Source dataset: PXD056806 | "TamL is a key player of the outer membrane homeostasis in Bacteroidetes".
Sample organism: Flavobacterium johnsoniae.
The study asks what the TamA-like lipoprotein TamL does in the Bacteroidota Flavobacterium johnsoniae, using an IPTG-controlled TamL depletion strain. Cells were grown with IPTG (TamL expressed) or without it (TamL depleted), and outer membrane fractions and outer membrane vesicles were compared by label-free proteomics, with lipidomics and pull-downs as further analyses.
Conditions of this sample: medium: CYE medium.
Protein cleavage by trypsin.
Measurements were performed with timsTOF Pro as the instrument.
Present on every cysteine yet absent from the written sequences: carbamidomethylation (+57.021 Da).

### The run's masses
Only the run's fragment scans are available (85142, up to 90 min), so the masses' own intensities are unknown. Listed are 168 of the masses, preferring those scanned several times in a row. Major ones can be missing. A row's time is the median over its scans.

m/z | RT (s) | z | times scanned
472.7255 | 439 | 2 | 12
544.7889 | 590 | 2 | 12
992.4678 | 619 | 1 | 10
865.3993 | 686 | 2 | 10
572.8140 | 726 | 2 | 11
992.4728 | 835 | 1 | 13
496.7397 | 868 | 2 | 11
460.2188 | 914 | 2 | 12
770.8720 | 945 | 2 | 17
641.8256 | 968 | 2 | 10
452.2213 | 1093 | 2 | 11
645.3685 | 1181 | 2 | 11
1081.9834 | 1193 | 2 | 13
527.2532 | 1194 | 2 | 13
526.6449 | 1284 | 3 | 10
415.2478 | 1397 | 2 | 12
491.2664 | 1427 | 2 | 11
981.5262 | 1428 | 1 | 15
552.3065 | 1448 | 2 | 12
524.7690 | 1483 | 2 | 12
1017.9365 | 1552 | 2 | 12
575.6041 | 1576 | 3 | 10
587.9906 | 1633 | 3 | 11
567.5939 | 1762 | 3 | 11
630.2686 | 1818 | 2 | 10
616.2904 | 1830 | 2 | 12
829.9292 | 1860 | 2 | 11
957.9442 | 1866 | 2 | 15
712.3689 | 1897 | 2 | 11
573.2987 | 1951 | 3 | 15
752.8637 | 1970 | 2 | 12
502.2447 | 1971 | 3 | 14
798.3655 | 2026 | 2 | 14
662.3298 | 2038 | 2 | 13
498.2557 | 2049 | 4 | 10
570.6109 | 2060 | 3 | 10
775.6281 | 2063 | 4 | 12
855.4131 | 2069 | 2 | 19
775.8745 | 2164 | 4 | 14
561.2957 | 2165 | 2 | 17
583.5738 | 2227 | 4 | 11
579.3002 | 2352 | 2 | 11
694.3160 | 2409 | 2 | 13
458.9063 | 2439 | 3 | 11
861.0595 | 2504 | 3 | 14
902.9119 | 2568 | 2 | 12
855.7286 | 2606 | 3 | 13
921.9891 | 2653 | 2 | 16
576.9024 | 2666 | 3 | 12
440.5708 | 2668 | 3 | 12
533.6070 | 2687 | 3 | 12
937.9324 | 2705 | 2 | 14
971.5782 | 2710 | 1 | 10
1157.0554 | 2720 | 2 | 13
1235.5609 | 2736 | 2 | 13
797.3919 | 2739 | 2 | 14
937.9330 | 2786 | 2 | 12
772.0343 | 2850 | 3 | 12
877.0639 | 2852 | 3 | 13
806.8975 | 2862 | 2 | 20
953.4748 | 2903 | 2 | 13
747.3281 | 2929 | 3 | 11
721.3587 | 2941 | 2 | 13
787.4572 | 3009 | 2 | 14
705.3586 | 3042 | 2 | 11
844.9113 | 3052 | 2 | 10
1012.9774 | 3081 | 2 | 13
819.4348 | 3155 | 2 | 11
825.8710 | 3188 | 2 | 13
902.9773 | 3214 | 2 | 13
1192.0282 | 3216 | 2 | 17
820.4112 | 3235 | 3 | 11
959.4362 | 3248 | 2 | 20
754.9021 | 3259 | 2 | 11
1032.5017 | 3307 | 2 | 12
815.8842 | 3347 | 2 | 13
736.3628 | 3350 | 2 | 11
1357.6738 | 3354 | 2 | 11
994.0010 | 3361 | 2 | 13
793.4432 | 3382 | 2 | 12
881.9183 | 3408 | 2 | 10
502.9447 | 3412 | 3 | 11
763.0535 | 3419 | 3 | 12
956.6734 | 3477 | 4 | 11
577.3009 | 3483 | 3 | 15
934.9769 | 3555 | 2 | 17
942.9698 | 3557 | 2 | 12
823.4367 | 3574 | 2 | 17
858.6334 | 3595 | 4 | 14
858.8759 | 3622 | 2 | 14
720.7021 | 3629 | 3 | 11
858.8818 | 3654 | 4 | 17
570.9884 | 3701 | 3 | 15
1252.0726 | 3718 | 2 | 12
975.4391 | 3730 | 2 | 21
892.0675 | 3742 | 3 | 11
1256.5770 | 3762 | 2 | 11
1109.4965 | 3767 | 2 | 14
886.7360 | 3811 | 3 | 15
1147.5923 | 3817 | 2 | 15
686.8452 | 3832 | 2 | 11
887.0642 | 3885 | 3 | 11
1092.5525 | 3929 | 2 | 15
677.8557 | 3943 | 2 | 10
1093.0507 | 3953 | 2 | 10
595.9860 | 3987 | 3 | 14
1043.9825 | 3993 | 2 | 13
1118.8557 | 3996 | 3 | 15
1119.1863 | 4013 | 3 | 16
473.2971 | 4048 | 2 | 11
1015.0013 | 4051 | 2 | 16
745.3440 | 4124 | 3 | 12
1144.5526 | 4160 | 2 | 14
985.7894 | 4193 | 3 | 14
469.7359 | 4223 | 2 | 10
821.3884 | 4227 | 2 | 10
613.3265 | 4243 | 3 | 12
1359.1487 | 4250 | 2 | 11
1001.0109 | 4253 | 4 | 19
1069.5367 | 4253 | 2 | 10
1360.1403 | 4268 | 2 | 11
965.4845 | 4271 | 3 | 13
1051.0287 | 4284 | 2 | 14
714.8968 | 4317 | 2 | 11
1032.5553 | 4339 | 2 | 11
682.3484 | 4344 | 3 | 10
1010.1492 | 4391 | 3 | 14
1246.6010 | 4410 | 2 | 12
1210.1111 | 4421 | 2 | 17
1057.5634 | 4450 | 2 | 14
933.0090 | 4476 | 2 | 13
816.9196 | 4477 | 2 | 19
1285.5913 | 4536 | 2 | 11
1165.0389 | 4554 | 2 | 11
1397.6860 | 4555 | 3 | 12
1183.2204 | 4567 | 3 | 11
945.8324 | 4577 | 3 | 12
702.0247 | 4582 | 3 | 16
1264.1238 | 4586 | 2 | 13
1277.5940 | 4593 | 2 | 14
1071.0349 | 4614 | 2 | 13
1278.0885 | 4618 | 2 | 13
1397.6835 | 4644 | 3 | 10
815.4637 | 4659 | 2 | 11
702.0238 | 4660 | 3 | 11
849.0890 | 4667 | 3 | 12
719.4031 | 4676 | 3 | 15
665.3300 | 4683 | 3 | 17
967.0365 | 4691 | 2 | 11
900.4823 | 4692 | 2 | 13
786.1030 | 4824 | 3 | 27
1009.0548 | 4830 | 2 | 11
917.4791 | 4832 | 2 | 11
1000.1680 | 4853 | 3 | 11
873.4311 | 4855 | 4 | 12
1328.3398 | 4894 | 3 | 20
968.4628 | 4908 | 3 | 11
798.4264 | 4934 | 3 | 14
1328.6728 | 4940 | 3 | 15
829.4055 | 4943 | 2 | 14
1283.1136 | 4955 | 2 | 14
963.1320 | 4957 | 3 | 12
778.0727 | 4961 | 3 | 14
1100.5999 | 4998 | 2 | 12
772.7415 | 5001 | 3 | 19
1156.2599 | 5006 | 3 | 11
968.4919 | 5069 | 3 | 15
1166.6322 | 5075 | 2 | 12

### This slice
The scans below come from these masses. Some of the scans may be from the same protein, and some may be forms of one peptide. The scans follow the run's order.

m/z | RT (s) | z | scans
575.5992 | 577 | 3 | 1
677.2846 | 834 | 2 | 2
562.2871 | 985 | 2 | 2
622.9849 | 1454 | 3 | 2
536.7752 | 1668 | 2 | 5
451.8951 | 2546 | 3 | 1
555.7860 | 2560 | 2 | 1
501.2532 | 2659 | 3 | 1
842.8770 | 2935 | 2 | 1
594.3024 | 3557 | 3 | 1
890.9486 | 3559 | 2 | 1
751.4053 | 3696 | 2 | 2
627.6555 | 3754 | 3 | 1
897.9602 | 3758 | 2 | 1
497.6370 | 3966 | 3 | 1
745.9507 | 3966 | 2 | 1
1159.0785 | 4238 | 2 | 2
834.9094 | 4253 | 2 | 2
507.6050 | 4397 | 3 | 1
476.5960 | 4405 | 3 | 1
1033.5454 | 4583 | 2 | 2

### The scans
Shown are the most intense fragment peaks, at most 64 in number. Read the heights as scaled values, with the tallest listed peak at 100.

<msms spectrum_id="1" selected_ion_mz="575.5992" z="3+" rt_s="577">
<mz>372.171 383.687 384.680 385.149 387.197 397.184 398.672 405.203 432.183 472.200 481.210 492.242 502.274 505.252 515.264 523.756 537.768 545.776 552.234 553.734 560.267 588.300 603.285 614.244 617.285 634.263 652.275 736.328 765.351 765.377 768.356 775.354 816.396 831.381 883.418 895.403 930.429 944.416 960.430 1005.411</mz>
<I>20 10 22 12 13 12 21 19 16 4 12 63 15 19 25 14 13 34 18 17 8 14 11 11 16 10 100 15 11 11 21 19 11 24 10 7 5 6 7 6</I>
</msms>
Leading candidate: KDKSNEEELCSETR (confidence 0.90)
Source protein: Nucleotide-diphospho-sugar transferase (SAMN05444388_105259, A0A1M5P715)
Fragment assignments: y3 +ETR 405.203, y4 +S 492.242, y5 +C 652.275, y6 +L 765.351, b7 831.381, b8 +E 960.430, b10 2+ +LC 617.285, y3-H2O 387.197, y5-H2O 634.263, y8-H2O 1005.411, b8-NH3 2+ 472.200

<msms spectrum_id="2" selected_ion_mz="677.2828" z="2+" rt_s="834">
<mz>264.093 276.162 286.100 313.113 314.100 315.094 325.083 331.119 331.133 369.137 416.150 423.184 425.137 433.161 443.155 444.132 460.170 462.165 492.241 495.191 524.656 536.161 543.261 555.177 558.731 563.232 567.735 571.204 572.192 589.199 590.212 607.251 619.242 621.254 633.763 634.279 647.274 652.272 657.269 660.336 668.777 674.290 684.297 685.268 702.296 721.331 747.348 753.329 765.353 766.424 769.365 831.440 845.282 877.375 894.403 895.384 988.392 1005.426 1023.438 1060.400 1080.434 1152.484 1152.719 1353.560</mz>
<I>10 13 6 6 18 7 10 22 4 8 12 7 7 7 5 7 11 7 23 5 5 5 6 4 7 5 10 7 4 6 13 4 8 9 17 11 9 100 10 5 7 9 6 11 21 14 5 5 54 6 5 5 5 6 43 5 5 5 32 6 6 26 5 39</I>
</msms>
Against scan 1, this peptide measures about 371.22 Da lighter. Recurring here: scan 1's y4, y5 and y6. Shifted by that mass: scan 1's b8 to 589.199 (b5 here).
Leading candidate: SNEEELCSETR (confidence 0.99)
Source protein: Nucleotide-diphospho-sugar transferase (SAMN05444388_105259, A0A1M5P715)
Fragment assignments: y2 +TR 276.162, y4 +SE 492.241, y5 +C 652.272, y6 +L 765.353, y7 +E 894.403, y8 +E 1023.438, y9 +E 1152.484, y10 2+ +N 633.763, b3 +SNE 331.119, b4 +E 460.170, b5 +E 589.199, b6 +L 702.296, y6-H2O 747.348, y7-NH3 877.375, y8-H2O 1005.426, y9-H2O 2+ 567.735, b3-H2O 313.113, b3-NH3 314.100, b5-H2O 571.204, b5-NH3 572.192, b6-H2O 684.297, b6-NH3 685.268, b7-NH3 845.282, b9-H2O 1060.400, p-NH3 2+ 668.777, p 1353.560

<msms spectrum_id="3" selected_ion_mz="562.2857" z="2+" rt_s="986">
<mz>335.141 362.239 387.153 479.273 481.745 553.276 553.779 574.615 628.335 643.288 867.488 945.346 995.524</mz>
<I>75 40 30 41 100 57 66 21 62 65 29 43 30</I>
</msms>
Leading candidate: EQELFDSKK (confidence 0.90)
Source protein: Methylmalonyl-CoA mutase-like protein (Fjoh_0013, A5FP20)
Fragment assignments: y3 +SKK 362.239, b3 +EQE 387.153, p-H2O 2+ 553.276, p-NH3 2+ 553.779

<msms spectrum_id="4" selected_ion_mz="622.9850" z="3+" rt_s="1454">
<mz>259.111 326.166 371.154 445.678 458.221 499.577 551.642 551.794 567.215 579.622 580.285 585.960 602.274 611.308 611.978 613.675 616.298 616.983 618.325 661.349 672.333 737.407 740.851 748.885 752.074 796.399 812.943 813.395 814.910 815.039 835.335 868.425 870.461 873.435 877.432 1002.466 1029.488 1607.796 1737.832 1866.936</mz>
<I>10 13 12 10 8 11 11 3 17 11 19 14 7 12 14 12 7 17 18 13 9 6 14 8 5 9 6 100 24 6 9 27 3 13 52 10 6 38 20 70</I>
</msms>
Leading candidate: IQESASKEQELFDSKK (confidence 0.90)
Source protein: Methylmalonyl-CoA mutase-like protein (Fjoh_0013, A5FP20)
Fragment assignments: y6 737.407, y13 2+ 748.885, y14 2+ +E 813.395, y15 2+ +Q 877.432, b4 458.221, b6 +AS 616.298, b8 +KE 873.435, y14-H2O 1607.796, y15-H2O 2+ 868.425, p-H2O 3+ 616.983, p 1866.936

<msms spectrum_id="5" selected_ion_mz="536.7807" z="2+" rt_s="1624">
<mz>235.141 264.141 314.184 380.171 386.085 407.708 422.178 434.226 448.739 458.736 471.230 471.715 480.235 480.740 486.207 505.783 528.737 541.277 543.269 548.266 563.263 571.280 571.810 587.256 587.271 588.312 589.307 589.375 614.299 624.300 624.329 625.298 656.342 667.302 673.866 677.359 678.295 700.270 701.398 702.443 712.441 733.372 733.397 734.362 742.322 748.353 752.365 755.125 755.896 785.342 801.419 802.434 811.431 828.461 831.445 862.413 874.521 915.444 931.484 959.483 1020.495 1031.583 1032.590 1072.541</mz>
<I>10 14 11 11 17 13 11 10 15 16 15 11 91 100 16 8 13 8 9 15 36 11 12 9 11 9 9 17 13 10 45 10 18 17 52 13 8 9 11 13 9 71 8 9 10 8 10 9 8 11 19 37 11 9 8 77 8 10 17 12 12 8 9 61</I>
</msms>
Leading candidate: LPEGIESAEK (confidence 0.99)
Source protein: Aminotransferase (SAMN05444388_11136, A0A1M5T9E7)
Fragment assignments: y4 434.226, y5 +E 563.263, y7 +GI 733.372, y8 +E 862.413, y9 +P 959.483, y9 2+ 480.235, y9-H2O 2+ 471.230, y9 2+ iso1 480.740

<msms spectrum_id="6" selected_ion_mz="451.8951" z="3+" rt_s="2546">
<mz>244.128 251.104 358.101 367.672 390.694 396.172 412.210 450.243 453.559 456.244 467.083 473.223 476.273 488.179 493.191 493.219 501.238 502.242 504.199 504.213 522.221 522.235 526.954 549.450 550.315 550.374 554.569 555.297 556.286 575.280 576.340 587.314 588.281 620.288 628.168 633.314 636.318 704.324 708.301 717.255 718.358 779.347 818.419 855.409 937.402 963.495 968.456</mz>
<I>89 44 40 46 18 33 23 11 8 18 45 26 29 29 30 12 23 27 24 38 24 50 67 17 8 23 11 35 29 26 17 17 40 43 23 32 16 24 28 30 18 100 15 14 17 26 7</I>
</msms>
Leading candidate: AWKDYDVELSK (confidence 0.90)
Source protein: Nucleotide-diphospho-sugar transferase (SAMN05444388_105259, A0A1M5P715)
Fragment assignments: y4 476.273, y8 968.456, b4 501.238, b6 +YD 779.347, y10-NH3 2+ 633.314

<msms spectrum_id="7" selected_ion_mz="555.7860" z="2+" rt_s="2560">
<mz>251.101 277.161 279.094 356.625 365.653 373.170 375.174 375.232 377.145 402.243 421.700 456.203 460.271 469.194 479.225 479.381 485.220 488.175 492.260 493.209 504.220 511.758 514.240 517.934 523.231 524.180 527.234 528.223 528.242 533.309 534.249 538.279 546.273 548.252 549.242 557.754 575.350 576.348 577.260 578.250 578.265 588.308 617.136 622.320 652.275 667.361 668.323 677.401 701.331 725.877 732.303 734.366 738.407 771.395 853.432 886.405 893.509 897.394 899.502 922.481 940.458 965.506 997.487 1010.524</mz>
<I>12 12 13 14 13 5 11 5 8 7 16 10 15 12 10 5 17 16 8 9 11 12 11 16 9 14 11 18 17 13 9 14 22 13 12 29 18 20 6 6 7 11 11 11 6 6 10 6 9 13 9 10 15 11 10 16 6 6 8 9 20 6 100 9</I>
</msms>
Leading candidate: IGSDYTVDLK (confidence 0.99)
Source protein: 7,8-dihydroneopterin aldolase (SAMN05444388_101931, A0A1M5HN07)
Fragment assignments: y5 575.350, y6 +Y 738.407, y7 +D 853.432, y8 +S 940.458, y9 +G 997.487, b4 373.170

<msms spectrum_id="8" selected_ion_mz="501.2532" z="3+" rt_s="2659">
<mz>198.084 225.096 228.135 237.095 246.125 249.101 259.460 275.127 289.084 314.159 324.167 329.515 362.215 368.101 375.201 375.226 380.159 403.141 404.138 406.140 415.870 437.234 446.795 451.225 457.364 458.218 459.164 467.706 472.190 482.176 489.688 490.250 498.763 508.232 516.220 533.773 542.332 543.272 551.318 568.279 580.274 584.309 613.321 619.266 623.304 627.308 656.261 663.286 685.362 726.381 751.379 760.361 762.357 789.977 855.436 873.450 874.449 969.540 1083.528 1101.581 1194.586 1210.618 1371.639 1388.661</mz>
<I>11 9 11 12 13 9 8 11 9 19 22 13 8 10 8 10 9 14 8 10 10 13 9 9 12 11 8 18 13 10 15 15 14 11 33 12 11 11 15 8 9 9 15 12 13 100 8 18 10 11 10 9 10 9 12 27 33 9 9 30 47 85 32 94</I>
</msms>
Leading candidate: ICQNIFVHDVEK (confidence 0.99)
Source protein: Methylmalonyl-CoA mutase-like protein (Fjoh_0013, A5FP20)
Fragment assignments: y3 +VEK 375.226, y4 +D 490.250, y5 +H 627.308, y5 2+ 314.159, y6 +V 726.381, y7 +F 873.450, y7 2+ 437.234, y11 1388.661, b4 516.220, y7-H2O 855.436, y10-H2O 1210.618, y11-NH3 1371.639, a2 246.125, p 2+ 751.379, int. NI 228.135, int. NIF 375.201, int. CQN 403.141

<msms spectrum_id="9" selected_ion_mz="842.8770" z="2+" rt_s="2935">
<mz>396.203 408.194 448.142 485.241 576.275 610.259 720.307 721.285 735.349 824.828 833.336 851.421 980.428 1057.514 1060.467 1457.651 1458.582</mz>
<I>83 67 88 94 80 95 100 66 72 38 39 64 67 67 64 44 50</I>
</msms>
Leading candidate: NIFGSGELEENSTCK (confidence 0.60)
Source protein: Cell filamentation protein Fic (Fjoh_1091, A5FL01), if the peptide is right
Fragment assignments: y3 +TCK 408.194, y8 980.428, b6 576.275, y6-H2O 720.307, y6-NH3 721.285

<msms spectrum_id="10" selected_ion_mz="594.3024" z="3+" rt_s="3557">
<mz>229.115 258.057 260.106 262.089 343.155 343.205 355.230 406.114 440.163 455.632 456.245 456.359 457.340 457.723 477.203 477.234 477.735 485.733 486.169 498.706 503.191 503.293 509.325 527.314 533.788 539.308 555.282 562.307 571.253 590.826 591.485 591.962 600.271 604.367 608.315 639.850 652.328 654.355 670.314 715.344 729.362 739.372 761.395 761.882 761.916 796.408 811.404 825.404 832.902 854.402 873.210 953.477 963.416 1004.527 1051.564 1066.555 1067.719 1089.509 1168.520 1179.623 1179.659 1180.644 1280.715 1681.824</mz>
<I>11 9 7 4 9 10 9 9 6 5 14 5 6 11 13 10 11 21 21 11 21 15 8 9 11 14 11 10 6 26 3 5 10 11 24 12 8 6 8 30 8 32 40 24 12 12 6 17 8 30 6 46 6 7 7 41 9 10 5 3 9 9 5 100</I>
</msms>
Leading candidate: VCNEVIIVDSFSKDR (confidence 0.99)
Source protein: Glycosyltransferase involved in cell wall bisynthesis (SAMN05444388_105266, A0A1M5P7M4)
Fragment assignments: y6 739.372, y7 +D 854.402, y8 +V 953.477, y8 2+ 477.234, y9 +I 1066.555, y9 2+ 533.788, y10 +I 1179.623, y11 2+ +V 639.850, y13 2+ +NE 761.395, y14 +C 1681.824, b2 +VC 260.106, b4 +NE 503.191, b6 +VI 715.344, y14-NH3 2+ 832.902, b4-NH3 486.169, b7-NH3 811.404, int. NEVI 456.245, y8 2+ iso1 477.735

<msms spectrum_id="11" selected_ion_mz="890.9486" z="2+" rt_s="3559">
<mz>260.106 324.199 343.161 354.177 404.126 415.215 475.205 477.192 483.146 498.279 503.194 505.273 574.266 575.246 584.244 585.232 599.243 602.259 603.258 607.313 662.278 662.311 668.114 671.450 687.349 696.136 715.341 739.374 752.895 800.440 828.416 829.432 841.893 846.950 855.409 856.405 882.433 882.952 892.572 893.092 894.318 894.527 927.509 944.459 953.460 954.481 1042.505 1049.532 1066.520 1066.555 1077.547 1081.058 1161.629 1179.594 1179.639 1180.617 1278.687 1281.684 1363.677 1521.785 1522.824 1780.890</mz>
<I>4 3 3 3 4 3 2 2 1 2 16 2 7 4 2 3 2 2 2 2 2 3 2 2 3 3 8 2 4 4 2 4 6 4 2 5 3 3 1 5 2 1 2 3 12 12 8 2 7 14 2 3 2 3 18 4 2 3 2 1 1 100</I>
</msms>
The same neutral mass as scan 10, at another charge and at about the same time. Recurring here: that scan's b2, b4, b6, y6, y8, y9 and y10.
Leading candidate: VCNEVIIVDSFSKDR (confidence 0.99)
Source protein: Glycosyltransferase involved in cell wall bisynthesis (SAMN05444388_105266, A0A1M5P7M4)
Fragment assignments: y4 505.273, y6 +SF 739.374, y8 +VD 953.460, y9 +I 1066.555, y10 +I 1179.639, y11 +V 1278.687, y13 +NE 1521.785, b2 +VC 260.106, b4 +NE 503.194, b5 +V 602.259, b6 +I 715.341, b7 +I 828.416, b8 +V 927.509, b9 +D 1042.505, b12 +SFS 1363.677, y9-NH3 1049.532, y10-H2O 1161.629, y13-NH3 2+ 752.895, b5-H2O 584.244, b5-NH3 585.232, a5 574.266, a6 687.349, p-NH3 2+ 882.433, p 1780.890, int. NEV 343.161, int. CNE 404.126

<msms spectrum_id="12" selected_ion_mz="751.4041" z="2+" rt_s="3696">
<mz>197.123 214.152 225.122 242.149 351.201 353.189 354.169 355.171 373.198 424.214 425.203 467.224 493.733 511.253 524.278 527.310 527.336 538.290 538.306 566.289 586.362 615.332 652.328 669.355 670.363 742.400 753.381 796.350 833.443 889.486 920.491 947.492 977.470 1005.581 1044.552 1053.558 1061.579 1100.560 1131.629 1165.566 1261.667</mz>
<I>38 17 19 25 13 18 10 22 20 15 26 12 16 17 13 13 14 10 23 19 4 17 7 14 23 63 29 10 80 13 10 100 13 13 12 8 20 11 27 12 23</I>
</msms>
Leading candidate: QIEAINPGIVYER (confidence 0.99)
Source protein: DUF4272 domain-containing protein (Fjoh_4073, A5FCI8)
Fragment assignments: y3 +YER 467.224, y4 +V 566.289, y7 +PGI 833.443, y8 +N 947.492, b2 +QI 242.149, b6 669.355, b2-NH3 225.122, b3-NH3 354.169, b4-H2O 424.214, b4-NH3 425.203, b5-NH3 538.290, b6-NH3 652.328, a2 214.152, p-H2O 2+ 742.400

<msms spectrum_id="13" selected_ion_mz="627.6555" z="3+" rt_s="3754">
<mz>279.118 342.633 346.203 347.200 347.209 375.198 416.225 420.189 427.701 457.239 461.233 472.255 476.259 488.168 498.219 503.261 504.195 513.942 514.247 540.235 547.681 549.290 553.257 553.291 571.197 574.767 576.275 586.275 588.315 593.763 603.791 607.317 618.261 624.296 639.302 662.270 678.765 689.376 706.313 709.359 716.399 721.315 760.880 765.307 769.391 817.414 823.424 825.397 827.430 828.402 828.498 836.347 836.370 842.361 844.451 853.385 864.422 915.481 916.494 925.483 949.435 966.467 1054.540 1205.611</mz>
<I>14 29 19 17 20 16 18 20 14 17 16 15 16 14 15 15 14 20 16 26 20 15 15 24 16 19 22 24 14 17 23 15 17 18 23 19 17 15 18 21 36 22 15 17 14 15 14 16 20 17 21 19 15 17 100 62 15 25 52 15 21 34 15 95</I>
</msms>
Leading candidate: AFGVSNYNIAQIQEAQK (confidence 0.90)
Source protein: Predicted oxidoreductase (SAMN05444388_102144, A0A1M5ILV3)
Fragment assignments: y3 +AQK 346.203, y6 +IQE 716.399, y7 +Q 844.451, y8 +A 915.481, b4 375.198, b6 +SN 576.275, b8 +YN 853.385, b9 +I 966.467, y4-H2O 457.239, y5-NH3 586.275, y7-NH3 827.430, y15-NH3 2+ 823.424, b8-NH3 836.347, b9-NH3 949.435, a4 347.209

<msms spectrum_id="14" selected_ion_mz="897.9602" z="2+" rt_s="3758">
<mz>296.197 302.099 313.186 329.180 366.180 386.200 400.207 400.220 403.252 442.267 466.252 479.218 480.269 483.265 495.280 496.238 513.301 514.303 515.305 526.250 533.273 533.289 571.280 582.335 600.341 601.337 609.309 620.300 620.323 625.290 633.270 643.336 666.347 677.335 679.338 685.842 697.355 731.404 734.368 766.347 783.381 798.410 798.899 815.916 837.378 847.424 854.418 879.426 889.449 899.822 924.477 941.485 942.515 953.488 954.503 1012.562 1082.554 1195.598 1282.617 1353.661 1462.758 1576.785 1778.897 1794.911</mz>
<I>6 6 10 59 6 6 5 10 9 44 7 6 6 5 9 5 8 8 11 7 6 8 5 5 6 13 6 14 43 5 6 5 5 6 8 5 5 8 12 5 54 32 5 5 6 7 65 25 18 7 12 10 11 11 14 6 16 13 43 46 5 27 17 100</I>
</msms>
Leading candidate: TVQIASNQVAYSMLNR (confidence 0.99)
Source protein: Predicted oxidoreductase (SAMN05444388_102144, A0A1M5ILV3)
Fragment assignments: y4 533.289, y5 +S 620.323, y6 +Y 783.381, y7 +A 854.418, y8 +V 953.488, y10 +NQ 1195.598, y11 +S 1282.617, y12 +A 1353.661, y12 2+ 677.335, y15 2+ +VQI 847.424, b3 +TVQ 329.180, b4 +I 442.267, b5 +A 513.301, b6 +S 600.341, b10 1012.562, y6-NH3 766.347, y7-NH3 837.378, y14-H2O 1576.785, b6-H2O 582.335, b7-NH3 697.355, b9-NH3 924.477, p-NH3 2+ 889.449, p 1794.911, int. QIA 313.186, int. QIAS 400.220

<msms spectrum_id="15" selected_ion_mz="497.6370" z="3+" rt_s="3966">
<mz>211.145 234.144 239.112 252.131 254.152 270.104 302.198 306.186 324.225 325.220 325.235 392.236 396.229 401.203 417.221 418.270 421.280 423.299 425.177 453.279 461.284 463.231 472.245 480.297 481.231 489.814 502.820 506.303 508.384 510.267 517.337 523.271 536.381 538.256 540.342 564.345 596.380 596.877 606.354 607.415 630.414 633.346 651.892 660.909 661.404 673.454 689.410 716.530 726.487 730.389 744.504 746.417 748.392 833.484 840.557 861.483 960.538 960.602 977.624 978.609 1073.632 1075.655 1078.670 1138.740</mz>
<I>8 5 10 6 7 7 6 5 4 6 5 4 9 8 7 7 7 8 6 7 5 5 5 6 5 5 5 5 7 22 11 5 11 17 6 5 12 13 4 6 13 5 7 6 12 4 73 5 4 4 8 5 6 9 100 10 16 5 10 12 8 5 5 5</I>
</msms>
Leading candidate: LGEITHPILVLASK (confidence 0.99)
Source protein: Nucleotide-diphospho-sugar transferase (SAMN05444388_105259, A0A1M5P715)
Fragment assignments: y2 +SK 234.144, y4 +LA 418.270, y5 +V 517.337, y6 +L 630.414, y8 +PI 840.557, y9 +H 977.624, y10 +T 1078.670, y11 2+ +I 596.380, y12 2+ +E 660.909, y13 2+ +G 689.410, b7 748.392, b8 +I 861.483, b10 +LV 1073.632, y7-NH3 726.487, y9-NH3 960.602, y9-H2O 2+ 480.297, y12-H2O 2+ 651.892, b6-H2O 633.346, b7-H2O 730.389, a8 833.484, int. PI 211.145, int. TH 239.112, int. GEIT 401.203, int. PILV 423.299, int. PILVL 536.381, int. PILVLA 607.415, y11 2+ iso1 596.877

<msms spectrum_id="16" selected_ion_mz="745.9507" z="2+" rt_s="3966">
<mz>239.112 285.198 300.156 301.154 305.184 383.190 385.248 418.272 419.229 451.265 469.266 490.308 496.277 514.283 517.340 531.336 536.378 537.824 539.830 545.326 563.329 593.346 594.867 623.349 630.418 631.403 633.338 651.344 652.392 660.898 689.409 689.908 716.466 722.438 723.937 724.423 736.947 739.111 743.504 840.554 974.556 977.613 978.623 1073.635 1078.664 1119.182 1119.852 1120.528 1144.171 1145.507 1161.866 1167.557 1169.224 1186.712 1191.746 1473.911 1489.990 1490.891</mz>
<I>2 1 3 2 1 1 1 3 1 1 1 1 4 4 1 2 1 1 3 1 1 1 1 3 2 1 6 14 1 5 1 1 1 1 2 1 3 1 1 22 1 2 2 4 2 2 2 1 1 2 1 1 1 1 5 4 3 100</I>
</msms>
The same neutral mass as scan 15, at another charge and at about the same time. The peaks in common include scan 15's y4, y5, y6, y8, y9, y10, y12 2+ and y13 2+.
Leading candidate: LGEITHPILVLASK (confidence 0.99)
Source protein: Nucleotide-diphospho-sugar transferase (SAMN05444388_105259, A0A1M5P715)
Fragment assignments: y3 +ASK 305.184, y4 +L 418.272, y5 +V 517.340, y6 +L 630.418, y7 +I 743.504, y8 +P 840.554, y9 +H 977.613, y10 +T 1078.664, y10 2+ 539.830, y11 +I 1191.746, y12 2+ +E 660.898, y13 2+ +G 689.409, b3 +LGE 300.156, b5 +IT 514.283, b6 +H 651.344, b9 +PIL 974.556, b10 +V 1073.635, b11 +L 1186.712, y12-NH3 2+ 652.392, b5-H2O 496.277, b6-H2O 633.338, a6 623.349, p-H2O 2+ 736.947, p 1490.891, int. PILVL 536.378, y13 2+ iso1 689.908

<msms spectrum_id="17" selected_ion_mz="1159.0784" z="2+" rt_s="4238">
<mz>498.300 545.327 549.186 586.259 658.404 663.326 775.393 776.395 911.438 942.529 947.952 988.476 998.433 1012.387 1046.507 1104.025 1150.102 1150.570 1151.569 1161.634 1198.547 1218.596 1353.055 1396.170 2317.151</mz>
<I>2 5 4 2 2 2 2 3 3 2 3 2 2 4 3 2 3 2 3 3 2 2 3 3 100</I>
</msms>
Leading candidate: LIAAEYNPDLDCHFLVTPTK (confidence 0.90)
Source protein: Methylmalonyl-CoA mutase-like protein (Fjoh_0013, A5FP20)
Fragment assignments: y5 545.327, y6 +L 658.404, y8 +HF 942.529, b5 498.300, b7 +YN 775.393, b11-NH3 1198.547, p-NH3 2+ 1150.570, p 2317.151

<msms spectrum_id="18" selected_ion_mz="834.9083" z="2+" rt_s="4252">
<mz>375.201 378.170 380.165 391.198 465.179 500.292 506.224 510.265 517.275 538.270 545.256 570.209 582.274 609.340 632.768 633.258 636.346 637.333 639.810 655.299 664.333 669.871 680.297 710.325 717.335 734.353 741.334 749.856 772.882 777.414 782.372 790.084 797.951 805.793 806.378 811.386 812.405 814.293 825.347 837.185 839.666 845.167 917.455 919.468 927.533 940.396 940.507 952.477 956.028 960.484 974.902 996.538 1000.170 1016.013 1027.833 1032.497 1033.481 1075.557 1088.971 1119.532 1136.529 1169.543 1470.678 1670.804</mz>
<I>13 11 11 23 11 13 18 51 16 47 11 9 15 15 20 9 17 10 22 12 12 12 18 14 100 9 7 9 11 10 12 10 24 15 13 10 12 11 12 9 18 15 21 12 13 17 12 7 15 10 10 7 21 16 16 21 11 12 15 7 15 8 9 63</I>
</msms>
Leading candidate: GLYGFVDSLPTENEK (confidence 0.90)
Source protein: DUF4272 domain-containing protein (Fjoh_4073, A5FCI8)
Fragment assignments: y6 717.335, y8 +SL 917.455, y9 +D 1032.497, y11 2+ +FV 639.810, y13 2+ +YG 749.856, b4 391.198, b5 +F 538.270, b6 +V 637.333, b9 +DSL 952.477, y7-H2O 812.405, y13-NH3 2+ 741.334, b7-H2O 734.353, a6 609.340

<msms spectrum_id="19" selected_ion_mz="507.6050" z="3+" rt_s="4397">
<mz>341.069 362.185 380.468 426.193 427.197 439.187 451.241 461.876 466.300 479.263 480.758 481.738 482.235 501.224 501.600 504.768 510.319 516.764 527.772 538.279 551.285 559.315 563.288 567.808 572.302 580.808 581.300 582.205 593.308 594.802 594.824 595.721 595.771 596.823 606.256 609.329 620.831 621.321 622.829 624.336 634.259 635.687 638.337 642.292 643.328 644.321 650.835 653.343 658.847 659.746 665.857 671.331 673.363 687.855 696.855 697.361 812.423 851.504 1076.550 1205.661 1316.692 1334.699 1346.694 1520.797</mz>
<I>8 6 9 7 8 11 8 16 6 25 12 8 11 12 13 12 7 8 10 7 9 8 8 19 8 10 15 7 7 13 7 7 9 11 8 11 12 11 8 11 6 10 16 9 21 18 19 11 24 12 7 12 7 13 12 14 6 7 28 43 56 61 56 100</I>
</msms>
Leading candidate: unknown

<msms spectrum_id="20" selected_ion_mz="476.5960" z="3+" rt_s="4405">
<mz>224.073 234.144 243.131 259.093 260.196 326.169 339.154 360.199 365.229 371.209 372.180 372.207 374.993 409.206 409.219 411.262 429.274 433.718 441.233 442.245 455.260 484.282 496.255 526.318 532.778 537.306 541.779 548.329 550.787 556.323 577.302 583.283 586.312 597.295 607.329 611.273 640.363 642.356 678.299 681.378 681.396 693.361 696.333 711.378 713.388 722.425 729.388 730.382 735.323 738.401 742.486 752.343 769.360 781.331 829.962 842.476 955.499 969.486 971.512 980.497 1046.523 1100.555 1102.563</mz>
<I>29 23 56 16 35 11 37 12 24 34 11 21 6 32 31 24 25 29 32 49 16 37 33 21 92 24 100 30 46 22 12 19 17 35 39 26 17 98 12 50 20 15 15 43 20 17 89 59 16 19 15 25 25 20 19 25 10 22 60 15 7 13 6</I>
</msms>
Leading candidate: TLIEELSSLAHSK (confidence 0.99)
Source protein: Predicted oxidoreductase (SAMN05444388_102144, A0A1M5ILV3)
Fragment assignments: y2 +SK 234.144, y3 +H 371.209, y4 +A 442.245, y6 +SL 642.356, y7 +S 729.388, y8 +L 842.476, y9 +E 971.512, y10 +E 1100.555, y10 2+ 550.787, y11 2+ +I 607.329, b5 586.312, y5-H2O 537.306, y7-H2O 711.378, y10-H2O 2+ 541.779, b6-H2O 681.378, int. IEE 372.180, int. SLAH 409.219

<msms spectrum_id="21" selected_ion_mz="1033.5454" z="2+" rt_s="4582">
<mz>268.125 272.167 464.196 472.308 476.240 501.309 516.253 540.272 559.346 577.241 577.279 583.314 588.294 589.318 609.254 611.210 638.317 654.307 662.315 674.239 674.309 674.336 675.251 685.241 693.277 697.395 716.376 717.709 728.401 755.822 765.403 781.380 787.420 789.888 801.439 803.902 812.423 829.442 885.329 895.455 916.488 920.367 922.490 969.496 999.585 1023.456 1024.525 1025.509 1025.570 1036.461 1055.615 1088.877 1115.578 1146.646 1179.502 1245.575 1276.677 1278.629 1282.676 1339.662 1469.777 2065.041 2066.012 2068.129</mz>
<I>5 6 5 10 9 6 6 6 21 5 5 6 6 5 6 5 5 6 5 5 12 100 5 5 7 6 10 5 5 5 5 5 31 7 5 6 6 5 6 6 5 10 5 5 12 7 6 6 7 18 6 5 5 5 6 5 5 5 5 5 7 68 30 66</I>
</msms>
Leading candidate: ISLENAVGQGDYFIPTTLK (confidence 0.60)
Source protein: MG2 domain-containing protein (Fjoh_1434, A5FK07), if the peptide is right
Fragment assignments: y5 559.346, y11 1282.676, y15 2+ 812.423, b10 969.496, y15-NH3 2+ 803.902, b5-NH3 540.272, b9-NH3 895.455, p-H2O 2+ 1024.525
Probable second peptide in the scan: EFANDNVEFLVLPSDEVK/2 at m/z 1033.01, with y5 577.279, y6 674.336, y7 787.420, y10 1146.646

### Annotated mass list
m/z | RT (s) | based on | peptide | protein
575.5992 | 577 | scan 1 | KDKSNEEELCSETR | Nucleotide-diphospho-sugar transferase (A0A1M5P715)
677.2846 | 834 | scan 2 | SNEEELCSETR | Nucleotide-diphospho-sugar transferase (A0A1M5P715)
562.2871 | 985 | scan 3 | EQELFDSKK | Methylmalonyl-CoA mutase-like protein (A5FP20)
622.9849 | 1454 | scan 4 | IQESASKEQELFDSKK | Methylmalonyl-CoA mutase-like protein (A5FP20)
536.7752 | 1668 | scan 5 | LPEGIESAEK | Aminotransferase (A0A1M5T9E7)
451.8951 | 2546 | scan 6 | AWKDYDVELSK | Nucleotide-diphospho-sugar transferase (A0A1M5P715)
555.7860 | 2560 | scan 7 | IGSDYTVDLK | 7,8-dihydroneopterin aldolase (A0A1M5HN07)
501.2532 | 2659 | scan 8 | ICQNIFVHDVEK | Methylmalonyl-CoA mutase-like protein (A5FP20)
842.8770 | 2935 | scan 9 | NIFGSGELEENSTCK (uncertain) | Cell filamentation protein Fic (A5FL01), if the peptide is right
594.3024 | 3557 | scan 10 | VCNEVIIVDSFSKDR | Glycosyltransferase involved in cell wall bisynthesis (A0A1M5P7M4)
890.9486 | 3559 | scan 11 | VCNEVIIVDSFSKDR | Glycosyltransferase involved in cell wall bisynthesis (A0A1M5P7M4)
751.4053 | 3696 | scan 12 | QIEAINPGIVYER | DUF4272 domain-containing protein (A5FCI8)
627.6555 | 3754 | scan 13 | AFGVSNYNIAQIQEAQK | Predicted oxidoreductase (A0A1M5ILV3)
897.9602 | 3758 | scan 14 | TVQIASNQVAYSMLNR | Predicted oxidoreductase (A0A1M5ILV3)
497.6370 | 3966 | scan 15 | LGEITHPILVLASK | Nucleotide-diphospho-sugar transferase (A0A1M5P715)
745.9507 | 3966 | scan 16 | LGEITHPILVLASK | Nucleotide-diphospho-sugar transferase (A0A1M5P715)
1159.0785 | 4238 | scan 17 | LIAAEYNPDLDCHFLVTPTK | Methylmalonyl-CoA mutase-like protein (A5FP20)
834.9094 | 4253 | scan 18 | GLYGFVDSLPTENEK | DUF4272 domain-containing protein (A5FCI8)
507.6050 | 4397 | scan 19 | unassigned | -
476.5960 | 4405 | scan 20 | TLIEELSSLAHSK | Predicted oxidoreductase (A0A1M5ILV3)
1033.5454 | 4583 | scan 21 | ISLENAVGQGDYFIPTTLK (uncertain) | MG2 domain-containing protein (A5FK07), if the peptide is right

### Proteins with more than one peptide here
- Scans 1, 2, 6, 15 and 16: 4 peptides of Nucleotide-diphospho-sugar transferase (SAMN05444388_105259, A0A1M5P715). These scans cover residues 45-58, 165-175 and 263-276 of its 308 residues.
- Scans 3, 4, 8 and 17: 4 peptides of Methylmalonyl-CoA mutase-like protein (Fjoh_0013, A5FP20). These scans cover residues 68-79, 251-270 and 383-398 of its 453 residues.
- Scans 12 and 18: 2 peptides of DUF4272 domain-containing protein (Fjoh_4073, A5FCI8). These scans cover residues 78-92 and 369-381 of its 403 residues.
- Scans 13, 14 and 20: 3 peptides of Predicted oxidoreductase (SAMN05444388_102144, A0A1M5ILV3). These scans cover residues 168-200 and 258-270 of its 328 residues.